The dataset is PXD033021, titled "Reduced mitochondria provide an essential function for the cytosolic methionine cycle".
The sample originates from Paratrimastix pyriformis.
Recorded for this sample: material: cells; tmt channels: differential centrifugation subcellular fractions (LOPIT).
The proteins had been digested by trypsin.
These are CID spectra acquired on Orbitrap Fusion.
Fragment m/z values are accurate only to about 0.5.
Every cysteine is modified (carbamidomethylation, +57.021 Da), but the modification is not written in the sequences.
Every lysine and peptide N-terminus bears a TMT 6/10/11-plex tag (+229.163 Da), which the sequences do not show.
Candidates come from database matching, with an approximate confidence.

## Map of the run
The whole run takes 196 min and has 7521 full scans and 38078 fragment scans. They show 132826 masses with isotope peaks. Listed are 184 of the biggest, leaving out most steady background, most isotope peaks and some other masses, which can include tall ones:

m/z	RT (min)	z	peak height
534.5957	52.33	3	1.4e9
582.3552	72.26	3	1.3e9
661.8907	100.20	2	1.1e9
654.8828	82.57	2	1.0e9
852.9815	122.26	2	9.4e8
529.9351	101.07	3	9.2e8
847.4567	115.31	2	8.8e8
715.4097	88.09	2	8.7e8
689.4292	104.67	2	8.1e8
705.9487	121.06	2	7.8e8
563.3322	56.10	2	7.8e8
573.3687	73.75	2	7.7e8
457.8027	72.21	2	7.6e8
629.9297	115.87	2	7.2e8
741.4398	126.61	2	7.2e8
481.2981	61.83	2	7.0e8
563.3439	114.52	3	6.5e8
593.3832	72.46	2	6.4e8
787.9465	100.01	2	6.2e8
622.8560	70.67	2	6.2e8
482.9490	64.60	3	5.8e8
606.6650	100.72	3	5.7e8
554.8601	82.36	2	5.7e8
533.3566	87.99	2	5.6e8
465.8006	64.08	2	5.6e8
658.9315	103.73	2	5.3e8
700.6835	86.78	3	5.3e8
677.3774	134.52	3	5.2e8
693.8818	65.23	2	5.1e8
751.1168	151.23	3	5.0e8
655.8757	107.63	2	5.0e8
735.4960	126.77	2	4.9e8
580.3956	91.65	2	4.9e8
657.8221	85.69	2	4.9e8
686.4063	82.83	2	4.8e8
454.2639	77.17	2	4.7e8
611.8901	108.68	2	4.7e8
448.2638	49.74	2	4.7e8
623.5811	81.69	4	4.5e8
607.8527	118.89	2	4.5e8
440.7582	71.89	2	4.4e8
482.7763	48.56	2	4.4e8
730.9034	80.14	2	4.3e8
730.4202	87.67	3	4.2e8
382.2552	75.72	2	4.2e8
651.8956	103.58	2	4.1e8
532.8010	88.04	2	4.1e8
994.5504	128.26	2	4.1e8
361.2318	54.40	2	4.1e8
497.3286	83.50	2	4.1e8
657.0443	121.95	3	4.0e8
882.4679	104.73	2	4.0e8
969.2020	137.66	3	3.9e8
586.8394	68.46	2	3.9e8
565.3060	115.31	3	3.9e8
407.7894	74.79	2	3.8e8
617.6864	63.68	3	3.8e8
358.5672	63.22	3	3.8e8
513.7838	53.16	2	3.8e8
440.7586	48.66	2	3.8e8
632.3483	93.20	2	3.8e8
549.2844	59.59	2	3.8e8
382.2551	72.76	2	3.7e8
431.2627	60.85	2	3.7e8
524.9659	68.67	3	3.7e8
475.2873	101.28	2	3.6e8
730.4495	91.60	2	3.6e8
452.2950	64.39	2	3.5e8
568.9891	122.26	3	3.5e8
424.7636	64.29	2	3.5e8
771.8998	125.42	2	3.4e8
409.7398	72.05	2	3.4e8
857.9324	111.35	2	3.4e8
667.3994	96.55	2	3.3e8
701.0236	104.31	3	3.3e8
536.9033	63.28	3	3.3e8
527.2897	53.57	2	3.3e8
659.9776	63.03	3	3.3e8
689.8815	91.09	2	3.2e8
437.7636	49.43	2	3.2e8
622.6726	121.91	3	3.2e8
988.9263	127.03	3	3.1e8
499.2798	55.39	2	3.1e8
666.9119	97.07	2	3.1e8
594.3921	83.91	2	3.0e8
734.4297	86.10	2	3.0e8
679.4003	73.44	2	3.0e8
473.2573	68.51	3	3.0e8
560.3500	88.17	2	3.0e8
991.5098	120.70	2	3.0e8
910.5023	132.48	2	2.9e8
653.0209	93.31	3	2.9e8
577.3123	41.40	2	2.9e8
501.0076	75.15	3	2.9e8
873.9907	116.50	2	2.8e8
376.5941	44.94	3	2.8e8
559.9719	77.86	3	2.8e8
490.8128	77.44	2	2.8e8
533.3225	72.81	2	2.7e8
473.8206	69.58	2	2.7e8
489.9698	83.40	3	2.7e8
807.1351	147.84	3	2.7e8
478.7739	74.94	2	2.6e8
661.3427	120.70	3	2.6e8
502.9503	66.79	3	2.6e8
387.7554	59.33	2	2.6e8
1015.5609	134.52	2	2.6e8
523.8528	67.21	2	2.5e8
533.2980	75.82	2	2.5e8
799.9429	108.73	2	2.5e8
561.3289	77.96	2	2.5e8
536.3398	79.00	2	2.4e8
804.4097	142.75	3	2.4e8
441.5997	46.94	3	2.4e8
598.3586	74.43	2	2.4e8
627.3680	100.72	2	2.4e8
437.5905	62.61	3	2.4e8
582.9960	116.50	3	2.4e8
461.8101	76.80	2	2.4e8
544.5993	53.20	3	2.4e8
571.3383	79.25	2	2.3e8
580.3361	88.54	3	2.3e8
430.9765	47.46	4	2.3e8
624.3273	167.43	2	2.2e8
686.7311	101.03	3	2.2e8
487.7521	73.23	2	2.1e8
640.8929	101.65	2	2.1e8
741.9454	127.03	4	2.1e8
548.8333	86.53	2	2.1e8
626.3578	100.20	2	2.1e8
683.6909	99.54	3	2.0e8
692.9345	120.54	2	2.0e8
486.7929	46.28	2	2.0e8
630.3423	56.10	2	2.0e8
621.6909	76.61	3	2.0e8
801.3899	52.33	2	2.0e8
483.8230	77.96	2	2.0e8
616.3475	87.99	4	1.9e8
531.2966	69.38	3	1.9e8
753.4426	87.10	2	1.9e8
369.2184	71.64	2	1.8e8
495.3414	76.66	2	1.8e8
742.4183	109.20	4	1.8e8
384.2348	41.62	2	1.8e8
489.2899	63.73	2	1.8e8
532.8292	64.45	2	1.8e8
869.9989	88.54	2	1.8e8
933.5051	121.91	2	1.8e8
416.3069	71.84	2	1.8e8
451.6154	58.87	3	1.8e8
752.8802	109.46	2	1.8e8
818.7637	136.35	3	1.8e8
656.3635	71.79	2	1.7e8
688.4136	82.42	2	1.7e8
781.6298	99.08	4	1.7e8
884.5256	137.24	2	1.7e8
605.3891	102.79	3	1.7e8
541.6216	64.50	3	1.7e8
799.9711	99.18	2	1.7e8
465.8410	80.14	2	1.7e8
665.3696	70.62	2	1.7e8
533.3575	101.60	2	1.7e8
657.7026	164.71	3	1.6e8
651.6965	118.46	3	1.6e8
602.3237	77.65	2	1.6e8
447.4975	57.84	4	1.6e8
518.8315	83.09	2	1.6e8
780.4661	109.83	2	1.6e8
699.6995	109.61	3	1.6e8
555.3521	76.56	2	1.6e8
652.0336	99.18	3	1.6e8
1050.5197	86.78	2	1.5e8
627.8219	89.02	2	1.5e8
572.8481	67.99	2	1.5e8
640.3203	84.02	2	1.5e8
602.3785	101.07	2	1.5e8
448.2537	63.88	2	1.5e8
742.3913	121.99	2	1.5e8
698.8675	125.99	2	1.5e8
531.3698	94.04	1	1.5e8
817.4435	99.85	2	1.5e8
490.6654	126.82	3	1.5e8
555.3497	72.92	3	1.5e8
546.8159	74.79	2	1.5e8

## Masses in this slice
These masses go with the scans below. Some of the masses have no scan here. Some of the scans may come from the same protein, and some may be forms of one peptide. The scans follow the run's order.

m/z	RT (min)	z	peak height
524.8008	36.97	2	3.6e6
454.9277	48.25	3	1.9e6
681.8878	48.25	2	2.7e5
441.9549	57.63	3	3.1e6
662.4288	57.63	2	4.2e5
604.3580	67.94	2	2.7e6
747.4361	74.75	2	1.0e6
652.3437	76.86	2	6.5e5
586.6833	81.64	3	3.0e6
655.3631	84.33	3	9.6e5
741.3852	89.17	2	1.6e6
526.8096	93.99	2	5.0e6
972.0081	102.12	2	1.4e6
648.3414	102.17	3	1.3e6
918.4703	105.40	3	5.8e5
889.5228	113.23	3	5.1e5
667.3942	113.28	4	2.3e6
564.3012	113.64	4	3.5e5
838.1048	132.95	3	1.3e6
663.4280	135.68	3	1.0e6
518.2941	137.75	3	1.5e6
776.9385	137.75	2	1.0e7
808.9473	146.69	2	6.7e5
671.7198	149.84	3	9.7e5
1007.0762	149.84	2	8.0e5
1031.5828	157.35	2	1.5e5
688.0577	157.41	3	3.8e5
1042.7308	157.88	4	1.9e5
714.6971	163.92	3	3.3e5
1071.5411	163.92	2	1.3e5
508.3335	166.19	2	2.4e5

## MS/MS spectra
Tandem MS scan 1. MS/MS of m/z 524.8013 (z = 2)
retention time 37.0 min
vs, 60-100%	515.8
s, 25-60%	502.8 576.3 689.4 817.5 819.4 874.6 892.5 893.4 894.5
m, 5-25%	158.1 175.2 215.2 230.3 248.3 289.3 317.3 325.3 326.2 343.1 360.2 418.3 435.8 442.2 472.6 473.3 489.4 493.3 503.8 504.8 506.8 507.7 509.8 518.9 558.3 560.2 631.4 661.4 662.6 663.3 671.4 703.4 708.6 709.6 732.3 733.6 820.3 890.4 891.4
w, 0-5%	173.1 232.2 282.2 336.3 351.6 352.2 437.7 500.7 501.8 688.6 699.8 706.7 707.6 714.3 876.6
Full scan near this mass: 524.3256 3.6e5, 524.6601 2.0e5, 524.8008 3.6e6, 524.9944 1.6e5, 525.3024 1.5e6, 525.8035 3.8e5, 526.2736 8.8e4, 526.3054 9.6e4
Fragment matches:
| m/z | ion |
|---|---|
| 175.2 | y1 +R |
| 232.2 | y2 +G |
| 360.2 | y3 +Q |
| 473.3 | y4 +I |
| 560.2 | y5 +S |
| 631.4 | y6 +A |
| 732.3 | y7 +T |
| 317.3 | b1 +S |
| 418.3 | b2 +T |
| 489.4 | b3 +A |
| 576.3 | b4 +S |
| 689.4 | b5 +I |
| 817.5 | b6 +Q |
| 874.6 | b7 +G |
| 158.1 | y1-17 |
| 215.2 | y2-17 |
| 343.1 | y3-17 |
| 558.3 | b4-18 |
| 671.4 | b5-18 |
| 289.3 | a1 |
| 661.4 | a5 |
| 515.8 | parent-18^2 |
Putative IDs:
1. STASIQGR [almost certain]
Source protein: NAD+ synthase (PAPYR_668, A0ABQ8UYM3)

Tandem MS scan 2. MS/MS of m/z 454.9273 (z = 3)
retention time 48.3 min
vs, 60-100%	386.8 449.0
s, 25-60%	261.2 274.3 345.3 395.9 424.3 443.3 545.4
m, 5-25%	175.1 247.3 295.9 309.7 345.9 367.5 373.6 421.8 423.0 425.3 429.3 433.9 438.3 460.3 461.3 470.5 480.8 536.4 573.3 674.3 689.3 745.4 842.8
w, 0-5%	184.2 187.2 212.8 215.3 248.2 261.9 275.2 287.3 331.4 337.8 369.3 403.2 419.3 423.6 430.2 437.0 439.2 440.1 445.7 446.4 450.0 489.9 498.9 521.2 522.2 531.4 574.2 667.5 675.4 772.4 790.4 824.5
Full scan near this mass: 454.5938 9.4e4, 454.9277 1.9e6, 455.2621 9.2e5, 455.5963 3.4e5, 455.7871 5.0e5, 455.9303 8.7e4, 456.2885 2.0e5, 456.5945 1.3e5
Fragment matches:
| m/z | ion |
|---|---|
| 175.1 | y1 +R |
| 274.3 | y2 +V |
| 403.2 | y3 +E |
| 460.3 | y4 +G |
| 573.3 | y5 +I |
| 287.3 | y5^2 |
| 674.3 | y6 +T |
| 337.8 | y6^2 |
| 745.4 | y7 +A |
| 421.8 | y8^2 +P |
| 470.5 | y9^2 +P |
| 498.9 | y10^2 +G |
| 424.3 | b2 +HG |
| 521.2 | b3 +P |
| 261.2 | b3^2 |
| 689.3 | b5 +PA |
| 345.3 | b5^2 |
| 790.4 | b6 +T |
| 395.9 | b6^2 |
| 480.8 | b8^2 +IG |
| 545.4 | b9^2 +E |
| 386.8 | b6-18^2 |
| 536.4 | b9-18^2 |
| 443.3 | b7-18^2 or y4-17 |
| 449.0 | parent-18^3 |
| 425.3 | b2+i |
| 461.3 | y4+i |
| 574.2 | y5+i |
| 675.4 | y6+i |
Putative IDs:
1. HGPPATIGEVR [almost certain]
Source protein: RNA ligase (PAPYR_6741, A0ABQ8UEM1)

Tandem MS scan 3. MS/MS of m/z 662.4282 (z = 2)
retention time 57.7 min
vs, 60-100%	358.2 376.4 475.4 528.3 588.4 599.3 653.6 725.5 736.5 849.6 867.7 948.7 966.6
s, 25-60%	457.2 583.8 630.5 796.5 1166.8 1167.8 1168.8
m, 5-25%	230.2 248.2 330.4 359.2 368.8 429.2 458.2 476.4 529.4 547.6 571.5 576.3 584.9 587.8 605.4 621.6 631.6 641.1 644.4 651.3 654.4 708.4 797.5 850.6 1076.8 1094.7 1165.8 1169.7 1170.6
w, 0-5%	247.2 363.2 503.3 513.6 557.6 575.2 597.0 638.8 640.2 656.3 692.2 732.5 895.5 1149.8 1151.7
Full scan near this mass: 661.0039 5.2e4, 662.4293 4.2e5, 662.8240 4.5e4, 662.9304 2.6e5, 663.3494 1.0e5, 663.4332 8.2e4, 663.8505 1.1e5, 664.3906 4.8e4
Fragment matches:
| m/z | ion |
|---|---|
| 376.4 | y1 +K |
| 475.4 | y2 +V |
| 588.4 | y3 +I |
| 725.5 | y4 +H |
| 363.2 | y4^2 |
| 796.5 | y5 +A |
| 867.7 | y6 +A |
| 966.6 | y7 +V |
| 358.2 | b1 +Q |
| 457.2 | b2 +V |
| 528.3 | b3 +A |
| 599.3 | b4 +A |
| 736.5 | b5 +H |
| 368.8 | b5^2 |
| 849.6 | b6 +I |
| 948.7 | b7 +V |
| 571.5 | y3-17 |
| 429.2 | a2 |
| 708.4 | y4-17 or a5 |
| 653.6 | parent-18^2 |
| 359.2 | b1+i |
| 458.2 | b2+i |
| 476.4 | y2+i |
| 529.4 | b3+i |
| 797.5 | y5+i |
Putative IDs:
1. QVAAHIVK [almost certain]
Source protein: Phosphotransferase (PAPYR_4289, A0ABQ8UK26)

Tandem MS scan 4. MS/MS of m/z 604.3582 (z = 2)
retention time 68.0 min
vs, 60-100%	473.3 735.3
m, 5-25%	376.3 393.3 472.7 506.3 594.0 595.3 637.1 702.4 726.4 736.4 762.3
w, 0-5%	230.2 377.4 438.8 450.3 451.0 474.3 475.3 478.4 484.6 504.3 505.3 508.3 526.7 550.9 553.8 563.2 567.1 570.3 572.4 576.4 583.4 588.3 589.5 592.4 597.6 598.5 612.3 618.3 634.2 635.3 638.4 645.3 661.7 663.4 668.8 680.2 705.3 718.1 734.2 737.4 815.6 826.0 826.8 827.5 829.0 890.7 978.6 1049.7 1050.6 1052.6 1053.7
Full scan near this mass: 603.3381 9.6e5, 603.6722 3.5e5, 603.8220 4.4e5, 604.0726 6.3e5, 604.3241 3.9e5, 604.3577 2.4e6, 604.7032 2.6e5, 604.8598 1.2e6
Fragment matches:
| m/z | ion |
|---|---|
| 376.3 | y1 +K |
| 473.3 | y2 +P |
| 588.3 | y3 +D |
| 702.4 | y5 +GG |
| 815.6 | y6 +I |
| 393.3 | b1 +Y |
| 506.3 | b2 +I |
| 735.3 | b5 +GGD |
| 592.4 | a4 |
| 377.4 | y1+i |
| 474.3 | y2+i |
| 736.4 | b5+i |
Putative IDs:
1. YIGGDPK [almost certain]
Source protein: Post-GPI attachment to proteins factor 3 (PAPYR_3011, A0ABQ8UNK8)

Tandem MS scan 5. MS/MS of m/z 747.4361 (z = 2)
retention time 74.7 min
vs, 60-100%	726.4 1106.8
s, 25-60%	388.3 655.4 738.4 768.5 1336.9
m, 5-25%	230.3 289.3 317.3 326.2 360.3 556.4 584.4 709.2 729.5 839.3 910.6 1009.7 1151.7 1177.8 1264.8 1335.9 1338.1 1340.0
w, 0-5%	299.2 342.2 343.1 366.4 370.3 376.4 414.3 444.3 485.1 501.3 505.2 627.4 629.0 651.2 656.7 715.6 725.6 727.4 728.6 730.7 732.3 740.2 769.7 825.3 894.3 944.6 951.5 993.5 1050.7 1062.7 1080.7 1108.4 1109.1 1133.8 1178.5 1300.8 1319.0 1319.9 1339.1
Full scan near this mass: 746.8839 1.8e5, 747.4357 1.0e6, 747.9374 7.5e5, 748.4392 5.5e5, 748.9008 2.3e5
Fragment matches:
| m/z | ion |
|---|---|
| 343.1 | y3 +PAR |
| 414.3 | y4 +A |
| 501.3 | y5 +S |
| 726.4 | y7 +PQ |
| 839.3 | y8 +I |
| 910.6 | y9 +A |
| 1009.7 | y10 +V |
| 1106.8 | y11 +P |
| 1177.8 | y12 +A |
| 317.3 | b1 +S |
| 388.3 | b2 +A |
| 584.4 | b4 +PV |
| 655.4 | b5 +A |
| 768.5 | b6 +I |
| 993.5 | b8 +PQ |
| 1080.7 | b9 +S |
| 1151.7 | b10 +A |
| 326.2 | y3-17 |
| 370.3 | b2-18 |
| 1062.7 | b9-18 |
| 1133.8 | b10-18 |
| 289.3 | a1 |
| 360.3 | a2 |
| 556.4 | a4 |
| 627.4 | a5 |
| 738.4 | parent-18^2 |
| 727.4 | y7+i |
| 769.7 | b6+i |
Putative IDs:
1. SAPVAIPQSAPAR [almost certain]
Source protein: Uncharacterized protein (PAPYR_4775, A0ABQ8UNG0)

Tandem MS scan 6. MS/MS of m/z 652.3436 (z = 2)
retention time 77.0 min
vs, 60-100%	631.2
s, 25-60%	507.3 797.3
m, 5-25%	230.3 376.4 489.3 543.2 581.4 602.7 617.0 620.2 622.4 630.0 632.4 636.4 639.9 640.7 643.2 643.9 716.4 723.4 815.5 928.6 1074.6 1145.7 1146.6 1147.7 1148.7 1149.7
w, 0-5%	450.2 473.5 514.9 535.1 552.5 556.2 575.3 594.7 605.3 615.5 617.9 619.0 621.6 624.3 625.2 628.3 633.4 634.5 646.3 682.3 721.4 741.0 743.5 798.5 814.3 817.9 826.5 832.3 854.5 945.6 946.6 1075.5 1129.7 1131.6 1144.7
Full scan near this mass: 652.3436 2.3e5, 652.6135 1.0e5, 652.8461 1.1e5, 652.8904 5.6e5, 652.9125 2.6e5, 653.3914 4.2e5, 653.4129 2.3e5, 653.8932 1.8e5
Fragment matches: none
Putative IDs: no confident match

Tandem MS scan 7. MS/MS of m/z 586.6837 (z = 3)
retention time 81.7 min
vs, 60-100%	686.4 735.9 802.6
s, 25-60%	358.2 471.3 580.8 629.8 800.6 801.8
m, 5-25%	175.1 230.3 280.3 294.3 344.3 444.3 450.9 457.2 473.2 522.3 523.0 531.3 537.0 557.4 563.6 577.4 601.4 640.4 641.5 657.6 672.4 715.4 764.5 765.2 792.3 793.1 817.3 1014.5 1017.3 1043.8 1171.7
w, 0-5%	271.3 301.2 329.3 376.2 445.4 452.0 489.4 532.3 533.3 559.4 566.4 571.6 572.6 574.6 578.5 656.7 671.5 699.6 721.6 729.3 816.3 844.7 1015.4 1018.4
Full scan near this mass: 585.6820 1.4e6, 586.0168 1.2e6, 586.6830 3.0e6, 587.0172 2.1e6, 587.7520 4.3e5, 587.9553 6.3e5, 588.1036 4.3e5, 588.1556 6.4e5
Fragment matches:
| m/z | ion |
|---|---|
| 175.1 | y1 +R |
| 557.4 | y5 |
| 817.3 | y7 +ME |
| 1043.8 | y9 +PE |
| 522.3 | y9^2 |
| 1171.7 | y10 +Q |
| 294.3 | b1^2 +K |
| 715.4 | b2 +Q |
| 358.2 | b2^2 |
| 471.3 | b4^2 +PE |
| 537.0 | b5^2 +M |
| 601.4 | b6^2 +E |
| 629.8 | b7^2 +G |
| 735.9 | b9^2 +IV |
| 792.3 | b10^2 +L |
| 577.4 | y10-18^2 |
| 559.4 | a1 |
| 686.4 | y6 or b8^2 |
| 580.8 | parent-18^3 |
Putative IDs:
1. KQPEMEGIVLR [almost certain]
Source protein: RNA ligase (PAPYR_6741, A0ABQ8UEM1)

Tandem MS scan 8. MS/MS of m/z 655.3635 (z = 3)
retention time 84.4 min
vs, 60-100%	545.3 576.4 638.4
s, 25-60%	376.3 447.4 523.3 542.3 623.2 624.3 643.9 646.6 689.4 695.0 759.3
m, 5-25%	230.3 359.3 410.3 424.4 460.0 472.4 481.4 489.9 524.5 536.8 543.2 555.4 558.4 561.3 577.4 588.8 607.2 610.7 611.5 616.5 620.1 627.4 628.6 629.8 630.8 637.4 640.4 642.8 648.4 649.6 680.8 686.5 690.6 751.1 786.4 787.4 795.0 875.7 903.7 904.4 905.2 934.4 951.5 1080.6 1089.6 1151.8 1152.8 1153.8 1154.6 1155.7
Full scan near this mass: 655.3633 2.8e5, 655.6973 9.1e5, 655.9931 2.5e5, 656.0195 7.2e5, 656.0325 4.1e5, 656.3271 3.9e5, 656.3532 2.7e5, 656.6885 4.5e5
Fragment matches:
| m/z | ion |
|---|---|
| 376.3 | y1 +K |
| 447.4 | y2 +A |
| 576.4 | y3 +E |
| 689.4 | y4 +I |
| 624.3 | y8^2 |
| 680.8 | y9^2 +N |
| 424.4 | b5^2 |
| 481.4 | b6^2 +N |
| 1089.6 | b7 +Q |
| 545.3 | b7^2 |
| 638.4 | b8^2 +W |
| 695.0 | b9^2 +I |
| 759.3 | b10^2 +E |
| 795.0 | b11^2 +A |
| 359.3 | y1-17 |
| 558.4 | y3-18 |
| 472.4 | b6-18^2 |
| 649.6 | parent-18^3 |
| 577.4 | y3+i |
Putative IDs:
1. RAFNENQWIEAK [almost certain]
Source protein: NAD+ synthase (PAPYR_668, A0ABQ8UYM3)

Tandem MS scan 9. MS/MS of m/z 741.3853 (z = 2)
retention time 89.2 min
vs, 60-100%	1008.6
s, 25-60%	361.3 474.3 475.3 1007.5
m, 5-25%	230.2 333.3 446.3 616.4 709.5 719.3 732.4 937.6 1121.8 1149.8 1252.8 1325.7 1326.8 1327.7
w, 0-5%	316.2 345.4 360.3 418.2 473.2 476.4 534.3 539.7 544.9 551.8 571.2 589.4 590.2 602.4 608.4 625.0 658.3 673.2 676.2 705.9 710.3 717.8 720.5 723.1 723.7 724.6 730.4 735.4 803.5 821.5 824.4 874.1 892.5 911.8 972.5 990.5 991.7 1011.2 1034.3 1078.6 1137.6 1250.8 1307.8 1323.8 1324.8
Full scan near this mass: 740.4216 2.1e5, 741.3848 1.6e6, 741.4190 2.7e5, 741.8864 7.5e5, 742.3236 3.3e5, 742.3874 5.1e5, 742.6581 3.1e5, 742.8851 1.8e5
Fragment matches:
| m/z | ion |
|---|---|
| 475.3 | y5 |
| 824.4 | y8 +YAD |
| 1008.6 | y10 +PS |
| 1121.8 | y11 +I |
| 361.3 | b1 +M |
| 474.3 | b2 +I |
| 658.3 | b4 +PS |
| 821.5 | b5 +Y |
| 892.5 | b6 +A |
| 1007.5 | b7 +D |
| 1078.6 | b8 +A |
| 1149.8 | b9 +A |
| 1250.8 | b10 +T |
| 1307.8 | b11 +G |
| 316.2 | y3-17 |
| 446.3 | a2 |
| 333.3 | y3 or a1 |
| 732.4 | parent-18^2 |
| 476.4 | y5+i |
Putative IDs:
1. MIPSYADAATGR [almost certain]
Source protein: Phosphotransferase (PAPYR_4289, A0ABQ8UK26)

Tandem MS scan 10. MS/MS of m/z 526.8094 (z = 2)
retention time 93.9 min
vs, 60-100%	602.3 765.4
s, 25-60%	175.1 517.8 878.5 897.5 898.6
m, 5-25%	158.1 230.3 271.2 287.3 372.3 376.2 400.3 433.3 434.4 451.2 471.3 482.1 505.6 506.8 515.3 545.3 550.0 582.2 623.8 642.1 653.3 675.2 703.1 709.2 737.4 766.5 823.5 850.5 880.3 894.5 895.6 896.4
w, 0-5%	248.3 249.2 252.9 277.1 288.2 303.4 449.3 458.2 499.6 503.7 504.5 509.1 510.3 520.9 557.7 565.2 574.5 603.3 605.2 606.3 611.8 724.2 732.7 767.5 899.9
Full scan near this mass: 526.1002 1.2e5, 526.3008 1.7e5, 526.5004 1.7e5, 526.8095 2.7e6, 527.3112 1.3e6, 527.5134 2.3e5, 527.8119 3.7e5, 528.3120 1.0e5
Fragment matches:
| m/z | ion |
|---|---|
| 175.1 | y1 +R |
| 451.2 | y3 +YL |
| 582.2 | y4 +M |
| 653.3 | y5 +A |
| 287.3 | b1 +G |
| 400.3 | b2 +L |
| 471.3 | b3 +A |
| 602.3 | b4 +M |
| 765.4 | b5 +Y |
| 878.5 | b6 +L |
| 158.1 | y1-17 |
| 271.2 | y2-17 |
| 433.3 | y3-18 |
| 565.2 | y4-17 |
| 372.3 | a2 |
| 737.4 | a5 |
| 850.5 | a6 |
| 517.8 | parent-18^2 |
| 603.3 | b4+i |
Putative IDs:
1. GLAMYLR [highly likely]
Source protein: HEAT repeat-containing protein 1 (PAPYR_595, A0ABQ8UVW5)

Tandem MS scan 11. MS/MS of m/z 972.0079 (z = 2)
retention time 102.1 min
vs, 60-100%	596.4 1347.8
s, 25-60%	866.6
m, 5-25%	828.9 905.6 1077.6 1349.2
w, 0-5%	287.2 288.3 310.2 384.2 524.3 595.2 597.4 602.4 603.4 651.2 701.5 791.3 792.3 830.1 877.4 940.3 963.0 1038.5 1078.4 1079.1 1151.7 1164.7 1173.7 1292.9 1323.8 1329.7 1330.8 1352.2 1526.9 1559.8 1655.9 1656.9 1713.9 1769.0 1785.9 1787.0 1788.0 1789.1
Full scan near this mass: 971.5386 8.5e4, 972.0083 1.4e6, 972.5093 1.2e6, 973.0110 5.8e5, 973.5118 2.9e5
Fragment matches:
| m/z | ion |
|---|---|
| 288.3 | y2 +IR |
| 866.6 | y7 |
| 1038.5 | y9 +GD |
| 1151.7 | y10 +L |
| 1347.8 | y12 +PV |
| 1559.8 | y14 +PD |
| 828.9 | y15^2 +P |
| 287.2 | b1 +G |
| 596.4 | b4 +PPD |
| 905.6 | b7 +PVL |
| 1077.6 | b9 +GD |
| 1164.7 | b10 +S |
| 1655.9 | b14 |
| 1769.0 | b15 +I |
| 1329.7 | y12-18 |
| 963.0 | parent-18^2 |
| 597.4 | b4+i |
Putative IDs:
1. GPPDPVLGDSQYAEIR [almost certain]
Source protein: ENTH domain-containing protein (PAPYR_2659, A0ABQ8UNU1)

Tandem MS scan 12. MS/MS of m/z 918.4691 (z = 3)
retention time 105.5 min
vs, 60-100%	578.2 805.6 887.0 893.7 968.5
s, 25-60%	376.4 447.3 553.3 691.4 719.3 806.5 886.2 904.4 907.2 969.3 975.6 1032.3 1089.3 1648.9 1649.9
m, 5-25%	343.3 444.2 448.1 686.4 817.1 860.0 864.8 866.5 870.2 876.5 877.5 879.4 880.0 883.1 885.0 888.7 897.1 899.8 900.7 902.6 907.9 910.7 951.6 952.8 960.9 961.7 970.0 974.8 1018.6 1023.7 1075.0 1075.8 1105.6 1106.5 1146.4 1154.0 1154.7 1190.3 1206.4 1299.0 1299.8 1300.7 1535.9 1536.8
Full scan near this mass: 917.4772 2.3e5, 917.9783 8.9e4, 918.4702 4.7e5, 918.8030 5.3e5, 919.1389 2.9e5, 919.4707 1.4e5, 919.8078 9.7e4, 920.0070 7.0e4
Fragment matches:
| m/z | ion |
|---|---|
| 376.4 | y1 +K |
| 447.3 | y2 +A |
| 578.2 | y3 +M |
| 691.4 | y4 +L |
| 805.6 | y5 +N |
| 968.5 | y6 +Y |
| 1105.6 | y7 +H |
| 553.3 | y7^2 |
| 1206.4 | y18^2 |
| 343.3 | b1 +I |
| 444.2 | b2 +T |
| 719.3 | b4 +FQ |
| 904.4 | b6 +GQ |
| 1018.6 | b7 +N |
| 1146.4 | b8 +Q |
| 1535.9 | b11 +CND |
| 1648.9 | b12 +L |
| 893.7 | b13^2 +H |
| 974.8 | b14^2 +Y |
| 1032.3 | b15^2 +N |
| 1154.0 | b17^2 +LM |
| 876.5 | a6 |
| 806.5 | y5+i |
| 969.3 | y6+i |
| 1106.5 | y7+i |
| 1536.8 | b11+i |
| 1649.9 | b12+i |
Putative IDs:
1. ITFQGQNQCNDLHYNLMAK [almost certain]
Source protein: ENTH domain-containing protein (PAPYR_2659, A0ABQ8UNU1)

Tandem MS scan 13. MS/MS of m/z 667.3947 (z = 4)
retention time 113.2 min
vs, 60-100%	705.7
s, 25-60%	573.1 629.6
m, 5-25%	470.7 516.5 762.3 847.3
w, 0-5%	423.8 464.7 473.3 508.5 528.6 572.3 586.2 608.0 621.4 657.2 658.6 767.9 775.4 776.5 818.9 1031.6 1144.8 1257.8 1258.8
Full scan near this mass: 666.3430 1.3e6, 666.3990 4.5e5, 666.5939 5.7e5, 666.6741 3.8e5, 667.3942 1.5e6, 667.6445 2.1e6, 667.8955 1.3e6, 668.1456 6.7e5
Fragment matches:
| m/z | ion |
|---|---|
| 528.6 | y5^2 |
| 586.2 | y6^2 +D |
| 621.4 | y7^2 +A |
| 705.7 | y9^2 +PA |
| 470.7 | y9^3 |
| 762.3 | y10^2 +L |
| 508.5 | y10^3 |
| 818.9 | y11^2 +L |
| 847.3 | y12^2 +G |
| 608.0 | y13^3 +Q |
| 1031.6 | b8 |
| 516.5 | b8^2 |
| 1144.8 | b9 +L |
| 573.1 | b9^2 |
| 1257.8 | b10 +L |
| 629.6 | b10^2 |
Putative IDs:
1. VSMEVAQGLLPAADQPKPK [almost certain]
Source protein: Post-GPI attachment to proteins factor 3 (PAPYR_3011, A0ABQ8UNK8)

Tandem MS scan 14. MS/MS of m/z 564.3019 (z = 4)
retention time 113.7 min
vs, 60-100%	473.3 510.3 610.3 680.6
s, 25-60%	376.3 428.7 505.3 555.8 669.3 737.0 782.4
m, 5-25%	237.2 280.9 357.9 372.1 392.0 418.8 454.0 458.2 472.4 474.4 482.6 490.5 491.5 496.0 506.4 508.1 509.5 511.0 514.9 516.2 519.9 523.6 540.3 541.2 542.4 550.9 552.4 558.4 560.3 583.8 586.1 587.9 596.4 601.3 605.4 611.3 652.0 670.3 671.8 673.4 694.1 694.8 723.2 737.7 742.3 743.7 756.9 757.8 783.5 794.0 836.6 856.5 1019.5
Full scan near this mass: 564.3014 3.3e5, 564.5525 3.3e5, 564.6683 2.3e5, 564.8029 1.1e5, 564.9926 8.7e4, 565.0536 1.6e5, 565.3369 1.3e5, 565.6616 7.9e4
Fragment matches:
| m/z | ion |
|---|---|
| 540.3 | y4 |
| 669.3 | y5 +E |
| 782.4 | y6 +I |
| 392.0 | y6^2 |
| 756.9 | y13^2 |
| 583.8 | y15^3 +VH |
| 605.4 | b3 +FEV |
| 742.3 | b4 +H |
| 587.9 | b8^2 |
| 652.0 | b9^2 +Q |
| 680.6 | b10^2 +G |
| 737.0 | b11^2 +I |
| 505.3 | y13^3 or b7-18^2 |
| 541.2 | y4+i |
| 670.3 | y5+i |
| 783.5 | y6+i |
Putative IDs:
1. FEVHPSTFQGIIEDIHR [almost certain]
Source protein: Phosphotransferase (PAPYR_4289, A0ABQ8UK26)

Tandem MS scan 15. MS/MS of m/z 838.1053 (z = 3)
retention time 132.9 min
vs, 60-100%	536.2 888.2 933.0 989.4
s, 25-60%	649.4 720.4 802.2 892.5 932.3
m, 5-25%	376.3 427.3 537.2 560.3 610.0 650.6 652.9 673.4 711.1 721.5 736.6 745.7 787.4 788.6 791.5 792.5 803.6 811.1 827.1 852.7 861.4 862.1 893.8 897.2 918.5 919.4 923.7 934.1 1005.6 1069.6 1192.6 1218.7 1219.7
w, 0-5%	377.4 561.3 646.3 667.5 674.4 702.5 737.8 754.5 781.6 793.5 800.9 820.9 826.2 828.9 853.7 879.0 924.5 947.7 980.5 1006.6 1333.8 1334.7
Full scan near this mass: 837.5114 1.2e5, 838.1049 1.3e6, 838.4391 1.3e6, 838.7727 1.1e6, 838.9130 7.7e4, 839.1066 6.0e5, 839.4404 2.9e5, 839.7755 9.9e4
Fragment matches:
| m/z | ion |
|---|---|
| 376.3 | y1 +K |
| 536.2 | y2 +C |
| 649.4 | y3 +L |
| 720.4 | y4 +A |
| 791.5 | y5 +A |
| 892.5 | y6 +T |
| 1005.6 | y7 +I |
| 560.3 | b3 +ACV |
| 673.4 | b4 +I |
| 787.4 | b5 +N |
| 918.5 | b6 +M |
| 1218.7 | b10 |
| 610.0 | b10^2 |
| 1333.8 | b11 +D |
| 667.5 | b11^2 |
| 711.1 | b12^2 +S |
| 861.4 | b15^2 +SIT |
| 897.2 | b16^2 +A |
| 932.3 | b17^2 +A |
| 989.4 | b18^2 +L |
| 852.7 | b15-18^2 |
| 888.2 | b16-18^2 |
| 923.7 | b17-18^2 |
| 377.4 | y1+i |
| 537.2 | y2+i |
| 674.4 | b4+i |
| 721.5 | y4+i |
| 792.5 | y5+i |
| 919.4 | b6+i |
| 1006.6 | y7+i |
| 1219.7 | b10+i |
| 1334.7 | b11+i |
Putative IDs:
1. ACVINMSGGVDSSITAALCK [almost certain]
Source protein: NAD+ synthase (PAPYR_668, A0ABQ8UYM3)

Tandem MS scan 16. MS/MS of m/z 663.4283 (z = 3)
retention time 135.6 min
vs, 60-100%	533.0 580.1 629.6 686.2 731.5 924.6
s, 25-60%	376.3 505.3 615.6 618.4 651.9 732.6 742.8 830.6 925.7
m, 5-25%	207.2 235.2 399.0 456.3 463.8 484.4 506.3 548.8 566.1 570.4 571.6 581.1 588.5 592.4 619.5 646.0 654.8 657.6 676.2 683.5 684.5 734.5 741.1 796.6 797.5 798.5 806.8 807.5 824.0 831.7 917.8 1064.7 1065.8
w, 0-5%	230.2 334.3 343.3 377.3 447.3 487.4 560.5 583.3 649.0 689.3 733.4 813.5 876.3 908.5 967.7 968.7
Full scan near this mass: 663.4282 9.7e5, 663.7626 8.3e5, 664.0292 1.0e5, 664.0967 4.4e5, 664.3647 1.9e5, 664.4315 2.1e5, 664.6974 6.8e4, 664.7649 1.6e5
Fragment matches:
| m/z | ion |
|---|---|
| 376.3 | y1 +K |
| 505.3 | y2 +E |
| 618.4 | y3 +L |
| 731.5 | y4 +L |
| 830.6 | y5 +V |
| 967.7 | y6 +H |
| 484.4 | y6^2 |
| 1064.7 | y7 +P |
| 533.0 | y7^2 |
| 343.3 | b1 +L |
| 456.3 | b2 +I |
| 570.4 | b3 +N |
| 683.5 | b4 +L |
| 796.6 | b5 +L |
| 924.6 | b6 +Q |
| 580.1 | b8^2 +PH |
| 629.6 | b9^2 +V |
| 686.2 | b10^2 +L |
| 742.8 | b11^2 +L |
| 807.5 | b12^2 +E |
| 487.4 | y2-18 |
| 377.3 | y1+i |
| 506.3 | y2+i |
| 619.5 | y3+i |
| 684.5 | b4+i |
| 732.6 | y4+i |
| 797.5 | b5+i |
| 831.7 | y5+i |
| 925.7 | b6+i |
| 1065.8 | y7+i |
Putative IDs:
1. LINLLQPHVLLEK [almost certain]
Source protein: RNA ligase (PAPYR_6741, A0ABQ8UEM1)

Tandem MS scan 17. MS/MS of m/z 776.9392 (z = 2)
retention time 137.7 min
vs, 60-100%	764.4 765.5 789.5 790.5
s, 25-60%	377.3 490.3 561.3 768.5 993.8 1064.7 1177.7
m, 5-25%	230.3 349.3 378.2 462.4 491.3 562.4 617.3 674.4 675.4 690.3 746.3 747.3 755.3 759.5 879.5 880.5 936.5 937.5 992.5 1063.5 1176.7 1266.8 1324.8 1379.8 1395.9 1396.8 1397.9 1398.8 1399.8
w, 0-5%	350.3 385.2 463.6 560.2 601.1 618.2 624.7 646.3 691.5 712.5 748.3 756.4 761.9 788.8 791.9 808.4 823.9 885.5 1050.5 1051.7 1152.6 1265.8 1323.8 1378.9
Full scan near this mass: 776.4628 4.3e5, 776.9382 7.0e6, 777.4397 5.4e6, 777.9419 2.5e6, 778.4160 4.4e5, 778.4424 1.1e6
Fragment matches:
| m/z | ion |
|---|---|
| 560.2 | y5 |
| 617.3 | y6 +G |
| 764.4 | y7 +F |
| 879.5 | y8 +D |
| 992.5 | y9 +L |
| 1063.5 | y10 +A |
| 1176.7 | y11 +L |
| 377.3 | b1 +F |
| 490.3 | b2 +L |
| 561.3 | b3 +A |
| 674.4 | b4 +L |
| 789.5 | b5 +D |
| 936.5 | b6 +F |
| 1050.5 | b8 +GG |
| 1265.8 | b10 +TN |
| 385.2 | y3-17 |
| 747.3 | y7-17 |
| 349.3 | a1 |
| 462.4 | a2 |
| 646.3 | a4 |
| 378.2 | b1+i |
| 491.3 | b2+i |
| 748.3 | y7-17+i |
Putative IDs:
1. FLALDFGGTNLR [almost certain]
Source protein: Phosphotransferase (PAPYR_4289, A0ABQ8UK26)

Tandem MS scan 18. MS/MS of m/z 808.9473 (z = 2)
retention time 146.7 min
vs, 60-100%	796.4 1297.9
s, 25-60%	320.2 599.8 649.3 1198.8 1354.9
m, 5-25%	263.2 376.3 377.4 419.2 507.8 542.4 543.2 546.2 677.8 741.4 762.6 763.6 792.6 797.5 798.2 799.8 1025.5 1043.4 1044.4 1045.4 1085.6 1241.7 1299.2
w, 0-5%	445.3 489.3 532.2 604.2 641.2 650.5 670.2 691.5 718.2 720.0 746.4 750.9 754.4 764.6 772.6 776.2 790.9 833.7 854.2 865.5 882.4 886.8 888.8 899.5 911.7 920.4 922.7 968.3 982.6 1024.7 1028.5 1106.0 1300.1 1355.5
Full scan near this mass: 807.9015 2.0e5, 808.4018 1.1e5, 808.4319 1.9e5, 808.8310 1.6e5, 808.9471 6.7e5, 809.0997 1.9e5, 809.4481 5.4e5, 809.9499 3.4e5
Fragment matches:
| m/z | ion |
|---|---|
| 263.2 | y2 +PF |
| 320.2 | y3 +G |
| 419.2 | y4 +V |
| 542.4 | b3 +QLA |
| 741.4 | b5 +QA |
| 899.5 | b7 +AS |
| 1085.6 | b9 +DA |
| 1198.8 | b10 +L |
| 1297.9 | b11 +V |
| 1354.9 | b12 +G |
| 1241.7 | y13-18 |
Putative IDs:
1. QLAQAASDALVGPF [almost certain]
Source protein: HEAT repeat-containing protein 1 (PAPYR_595, A0ABQ8UVW5)

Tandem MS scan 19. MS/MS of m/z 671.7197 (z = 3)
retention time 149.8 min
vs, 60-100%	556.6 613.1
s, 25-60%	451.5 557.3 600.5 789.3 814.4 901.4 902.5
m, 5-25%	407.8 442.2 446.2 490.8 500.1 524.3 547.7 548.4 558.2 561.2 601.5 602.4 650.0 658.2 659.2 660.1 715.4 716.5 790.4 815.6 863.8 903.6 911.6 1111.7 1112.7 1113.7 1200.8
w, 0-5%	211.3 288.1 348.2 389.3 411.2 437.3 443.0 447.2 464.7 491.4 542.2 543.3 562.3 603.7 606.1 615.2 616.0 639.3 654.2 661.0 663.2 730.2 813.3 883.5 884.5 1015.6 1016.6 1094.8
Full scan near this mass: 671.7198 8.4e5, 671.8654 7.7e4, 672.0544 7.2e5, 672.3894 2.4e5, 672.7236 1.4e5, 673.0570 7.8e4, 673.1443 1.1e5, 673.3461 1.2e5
Fragment matches:
| m/z | ion |
|---|---|
| 288.1 | y2 +LR |
| 389.3 | y3 +T |
| 446.2 | y4 +G |
| 561.2 | y5 +D |
| 789.3 | y7 +LD |
| 902.5 | y8 +I |
| 1015.6 | y9 +I |
| 1112.7 | y10 +P |
| 600.5 | y11^2 +S |
| 650.0 | y12^2 +V |
| 715.4 | b5 |
| 814.4 | b6 +V |
| 407.8 | b6^2 |
| 901.4 | b7 +S |
| 1111.7 | b9 +PI |
| 613.1 | b10^2 +I |
| 543.3 | y5-18 |
| 658.2 | y6-18 |
| 883.5 | b7-18 |
| 490.8 | b8-18^2 |
| 451.5 | y8^2 or b7^2 |
| 556.6 | b9^2 or y10^2 |
| 447.2 | y4+i |
| 562.3 | y5+i |
| 716.5 | b5+i |
| 903.6 | y8+i |
| 1113.7 | y10+i |
Putative IDs:
1. LDGSLVSPIILDDGTLR [almost certain]
Source protein: RNA ligase (PAPYR_6741, A0ABQ8UEM1)

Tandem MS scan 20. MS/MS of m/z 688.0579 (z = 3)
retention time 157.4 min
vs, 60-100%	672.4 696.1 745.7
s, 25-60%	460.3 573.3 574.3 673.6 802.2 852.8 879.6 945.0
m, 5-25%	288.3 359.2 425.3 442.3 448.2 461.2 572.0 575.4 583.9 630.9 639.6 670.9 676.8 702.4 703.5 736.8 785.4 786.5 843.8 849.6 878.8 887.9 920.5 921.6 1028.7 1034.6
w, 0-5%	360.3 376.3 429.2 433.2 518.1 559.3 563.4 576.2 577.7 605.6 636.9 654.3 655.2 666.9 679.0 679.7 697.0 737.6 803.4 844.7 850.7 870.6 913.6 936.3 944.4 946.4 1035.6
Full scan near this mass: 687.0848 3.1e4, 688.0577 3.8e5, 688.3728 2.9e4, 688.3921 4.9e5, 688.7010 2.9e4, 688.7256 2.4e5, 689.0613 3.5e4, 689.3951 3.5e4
Fragment matches:
| m/z | ion |
|---|---|
| 288.3 | y2 +IR |
| 359.2 | y3 +A |
| 460.3 | y4 +T |
| 672.4 | y6 +VL |
| 785.4 | y7 +L |
| 913.6 | y8 +Q |
| 1028.7 | y9 +D |
| 572.0 | y10^2 +N |
| 442.3 | b2 +LV |
| 702.4 | b4 +ME |
| 920.5 | b6 +FA |
| 1034.6 | b7 +N |
| 639.6 | b9^2 +DQ |
| 696.1 | b10^2 +L |
| 802.2 | b12^2 +VL |
| 852.8 | b13^2 +T |
| 945.0 | b15^2 +AI |
| 654.3 | y6-18 |
| 573.3 | y5 or b3 |
| 745.7 | y13^2 or b11^2 |
| 360.3 | y3+i |
| 703.5 | b4+i |
| 921.6 | b6+i |
| 1035.6 | b7+i |
Putative IDs:
1. LVMEFANDQLVLTAIR [almost certain]
Source protein: RNA ligase (PAPYR_6741, A0ABQ8UEM1)

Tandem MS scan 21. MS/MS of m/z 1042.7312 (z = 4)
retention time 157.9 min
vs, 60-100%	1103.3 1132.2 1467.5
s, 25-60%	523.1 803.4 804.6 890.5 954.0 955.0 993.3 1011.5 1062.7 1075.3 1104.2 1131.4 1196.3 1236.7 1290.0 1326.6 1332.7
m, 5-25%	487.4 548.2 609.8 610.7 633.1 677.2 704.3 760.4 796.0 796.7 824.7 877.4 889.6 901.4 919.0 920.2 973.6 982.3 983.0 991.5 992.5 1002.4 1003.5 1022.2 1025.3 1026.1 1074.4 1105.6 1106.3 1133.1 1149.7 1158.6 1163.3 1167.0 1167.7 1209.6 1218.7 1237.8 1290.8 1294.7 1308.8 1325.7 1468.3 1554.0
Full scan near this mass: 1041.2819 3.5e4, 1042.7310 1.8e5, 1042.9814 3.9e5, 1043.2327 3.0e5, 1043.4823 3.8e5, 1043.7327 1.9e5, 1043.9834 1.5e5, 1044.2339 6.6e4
Fragment matches:
| m/z | ion |
|---|---|
| 704.3 | y6 |
| 1290.0 | y38^3 |
| 487.4 | b3 +AGQ(+0.98) |
| 1236.7 | b12 |
| 890.5 | b18^2 |
| 993.3 | b29^3 |
| 1074.4 | b10-18 or b31^3 |
| 1237.8 | b12+i |
Putative IDs:
1. AGQ(+0.98)MDASGSGSGSTRAGAMSTSHPAPYPEDQRSPYATPR picked at isotope +1 [less likely]
Source protein: Uncharacterized protein (PAPYR_4775, A0ABQ8UNG0), if the peptide is right

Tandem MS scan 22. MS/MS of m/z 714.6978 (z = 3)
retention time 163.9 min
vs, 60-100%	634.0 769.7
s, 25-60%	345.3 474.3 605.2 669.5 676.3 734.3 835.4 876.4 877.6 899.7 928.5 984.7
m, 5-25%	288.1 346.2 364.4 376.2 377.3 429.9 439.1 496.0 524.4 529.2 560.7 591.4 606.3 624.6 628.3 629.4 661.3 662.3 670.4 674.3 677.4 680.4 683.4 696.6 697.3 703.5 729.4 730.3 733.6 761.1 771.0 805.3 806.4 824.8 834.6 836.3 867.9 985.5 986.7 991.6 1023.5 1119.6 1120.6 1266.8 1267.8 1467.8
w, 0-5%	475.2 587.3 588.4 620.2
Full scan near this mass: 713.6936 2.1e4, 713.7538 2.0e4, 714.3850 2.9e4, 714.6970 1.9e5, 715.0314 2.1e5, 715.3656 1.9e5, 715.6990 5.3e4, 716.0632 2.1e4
Fragment matches:
| m/z | ion |
|---|---|
| 288.1 | y2 +LR |
| 345.3 | y3 +G |
| 474.3 | y4 +E |
| 605.2 | y5 +M |
| 676.3 | y6 +A |
| 805.3 | y7 +E |
| 876.4 | y8 +A |
| 1023.5 | y9 +F |
| 529.2 | b3 +LGE |
| 628.3 | b4 +V |
| 729.4 | b5 +T |
| 991.6 | b7 +FD |
| 1119.6 | b8 +Q |
| 560.7 | b8^2 |
| 1266.8 | b9 +F |
| 669.5 | b10^2 +A |
| 734.3 | b11^2 +E |
| 769.7 | b12^2 +A |
| 835.4 | b13^2 +M |
| 899.7 | b14^2 +E |
| 984.7 | b16^2 +GL |
| 587.3 | y5-18 |
| 429.9 | y8-18^2 or b6-18^2 |
| 634.0 | b9^2 or y11^2 |
| 475.2 | y4+i |
| 606.3 | y5+i |
| 629.4 | b4+i |
| 677.4 | y6+i |
| 806.4 | y7+i |
| 1120.6 | b8+i |
| 1267.8 | b9+i |
Putative IDs:
1. LGEVTFDQFAEAMEGLR [almost certain]
Source protein: Uncharacterized protein (PAPYR_1529, A0ABQ8UYL8)

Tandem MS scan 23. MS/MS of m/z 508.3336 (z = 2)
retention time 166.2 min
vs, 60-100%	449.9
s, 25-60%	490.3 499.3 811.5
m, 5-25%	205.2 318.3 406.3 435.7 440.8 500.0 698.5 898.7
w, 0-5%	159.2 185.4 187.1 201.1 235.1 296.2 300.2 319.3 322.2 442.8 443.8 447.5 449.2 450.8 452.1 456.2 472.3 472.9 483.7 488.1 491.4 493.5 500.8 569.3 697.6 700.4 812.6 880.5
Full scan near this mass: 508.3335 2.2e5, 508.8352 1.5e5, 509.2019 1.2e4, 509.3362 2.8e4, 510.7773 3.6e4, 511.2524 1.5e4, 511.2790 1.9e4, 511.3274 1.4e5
Fragment matches:
| m/z | ion |
|---|---|
| 205.2 | y2 +SV |
| 318.3 | y3 +L |
| 447.5 | y4 +E |
| 456.2 | b2 +LL |
| 569.3 | b3 +L |
| 698.5 | b4 +E |
| 811.5 | b5 +L |
| 898.7 | b6 +S |
| 880.5 | b6-18 |
| 499.3 | parent-18^2 |
| 812.6 | b5+i |
Putative IDs:
1. LLLELSV [highly likely]
Source protein: Uncharacterized protein (PAPYR_1529, A0ABQ8UYL8)

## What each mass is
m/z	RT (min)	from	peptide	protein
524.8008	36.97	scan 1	STASIQGR	NAD+ synthase (A0ABQ8UYM3)
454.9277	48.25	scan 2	HGPPATIGEVR	RNA ligase (A0ABQ8UEM1)
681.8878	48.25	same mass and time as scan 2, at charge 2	HGPPATIGEVR	RNA ligase (A0ABQ8UEM1)
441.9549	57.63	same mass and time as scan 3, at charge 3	QVAAHIVK	Phosphotransferase (A0ABQ8UK26)
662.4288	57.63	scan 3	QVAAHIVK	Phosphotransferase (A0ABQ8UK26)
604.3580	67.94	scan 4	YIGGDPK	Post-GPI attachment to proteins factor 3 (A0ABQ8UNK8)
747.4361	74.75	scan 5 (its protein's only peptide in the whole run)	SAPVAIPQSAPAR	Uncharacterized protein (A0ABQ8UNG0) (rests on one peptide)
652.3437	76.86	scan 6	unknown	-
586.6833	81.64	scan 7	KQPEMEGIVLR	RNA ligase (A0ABQ8UEM1)
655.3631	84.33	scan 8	RAFNENQWIEAK	NAD+ synthase (A0ABQ8UYM3)
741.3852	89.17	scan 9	MIPSYADAATGR	Phosphotransferase (A0ABQ8UK26)
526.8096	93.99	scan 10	GLAMYLR	HEAT repeat-containing protein 1 (A0ABQ8UVW5)
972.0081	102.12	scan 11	GPPDPVLGDSQYAEIR	ENTH domain-containing protein (A0ABQ8UNU1)
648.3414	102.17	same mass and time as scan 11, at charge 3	GPPDPVLGDSQYAEIR	ENTH domain-containing protein (A0ABQ8UNU1)
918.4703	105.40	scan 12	ITFQGQNQCNDLHYNLMAK	ENTH domain-containing protein (A0ABQ8UNU1)
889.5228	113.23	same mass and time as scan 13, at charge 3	VSMEVAQGLLPAADQPKPK	Post-GPI attachment to proteins factor 3 (A0ABQ8UNK8)
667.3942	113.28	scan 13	VSMEVAQGLLPAADQPKPK	Post-GPI attachment to proteins factor 3 (A0ABQ8UNK8)
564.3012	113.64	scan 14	FEVHPSTFQGIIEDIHR	Phosphotransferase (A0ABQ8UK26)
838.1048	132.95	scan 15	ACVINMSGGVDSSITAALCK	NAD+ synthase (A0ABQ8UYM3)
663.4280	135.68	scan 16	LINLLQPHVLLEK	RNA ligase (A0ABQ8UEM1)
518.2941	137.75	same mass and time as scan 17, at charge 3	FLALDFGGTNLR	Phosphotransferase (A0ABQ8UK26)
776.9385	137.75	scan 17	FLALDFGGTNLR	Phosphotransferase (A0ABQ8UK26)
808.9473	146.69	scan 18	QLAQAASDALVGPF	HEAT repeat-containing protein 1 (A0ABQ8UVW5)
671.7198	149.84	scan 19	LDGSLVSPIILDDGTLR	RNA ligase (A0ABQ8UEM1)
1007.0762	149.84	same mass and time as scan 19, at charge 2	LDGSLVSPIILDDGTLR	RNA ligase (A0ABQ8UEM1)
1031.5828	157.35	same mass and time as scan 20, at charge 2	LVMEFANDQLVLTAIR	RNA ligase (A0ABQ8UEM1)
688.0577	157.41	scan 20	LVMEFANDQLVLTAIR	RNA ligase (A0ABQ8UEM1)
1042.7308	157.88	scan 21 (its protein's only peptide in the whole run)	AGQ(+0.98)MDASGSGSGSTRAGAMSTSHPAPYPEDQRSPYATPR picked at isotope +1 (only a guess)	Uncharacterized protein (A0ABQ8UNG0), if the peptide is right (rests on one peptide)
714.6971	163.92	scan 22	LGEVTFDQFAEAMEGLR	Uncharacterized protein (A0ABQ8UYL8)
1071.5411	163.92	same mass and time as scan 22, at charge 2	LGEVTFDQFAEAMEGLR	Uncharacterized protein (A0ABQ8UYL8)
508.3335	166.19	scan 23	LLLELSV	Uncharacterized protein (A0ABQ8UYL8)

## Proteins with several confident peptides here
- Scans 1, 8 and 15: 3 peptides of NAD+ synthase (PAPYR_668, A0ABQ8UYM3). These scans cover residues 20-31, 46-65 and 87-94 of its 298 residues.
- Scans 2, 7, 16, 19 and 20: 5 peptides of RNA ligase (PAPYR_6741, A0ABQ8UEM1). These scans cover residues 109-138, 216-231, 284-294 and 537-547 of its 597 residues.
- Scans 3, 9, 14 and 17: 4 peptides of Phosphotransferase (PAPYR_4289, A0ABQ8UK26). These scans cover residues 10-26, 41-52, 57-68 and 103-110 of its 441 residues.
- Scans 4 and 13: 2 peptides of Post-GPI attachment to proteins factor 3 (PAPYR_3011, A0ABQ8UNK8). These scans cover residues 22-28 and 255-273 of its 275 residues.
- Scans 10 and 18: 2 peptides of HEAT repeat-containing protein 1 (PAPYR_595, A0ABQ8UVW5). These scans cover residues 271-284 and 398-404 of its 470 residues.
- Scans 11 and 12: 2 peptides of ENTH domain-containing protein (PAPYR_2659, A0ABQ8UNU1). These scans cover residues 26-44 and 90-105 of its 568 residues.
- Scans 22 and 23: 2 peptides of Uncharacterized protein (PAPYR_1529, A0ABQ8UYL8). These scans cover residues 453-469 and 493-499 of its 499 residues.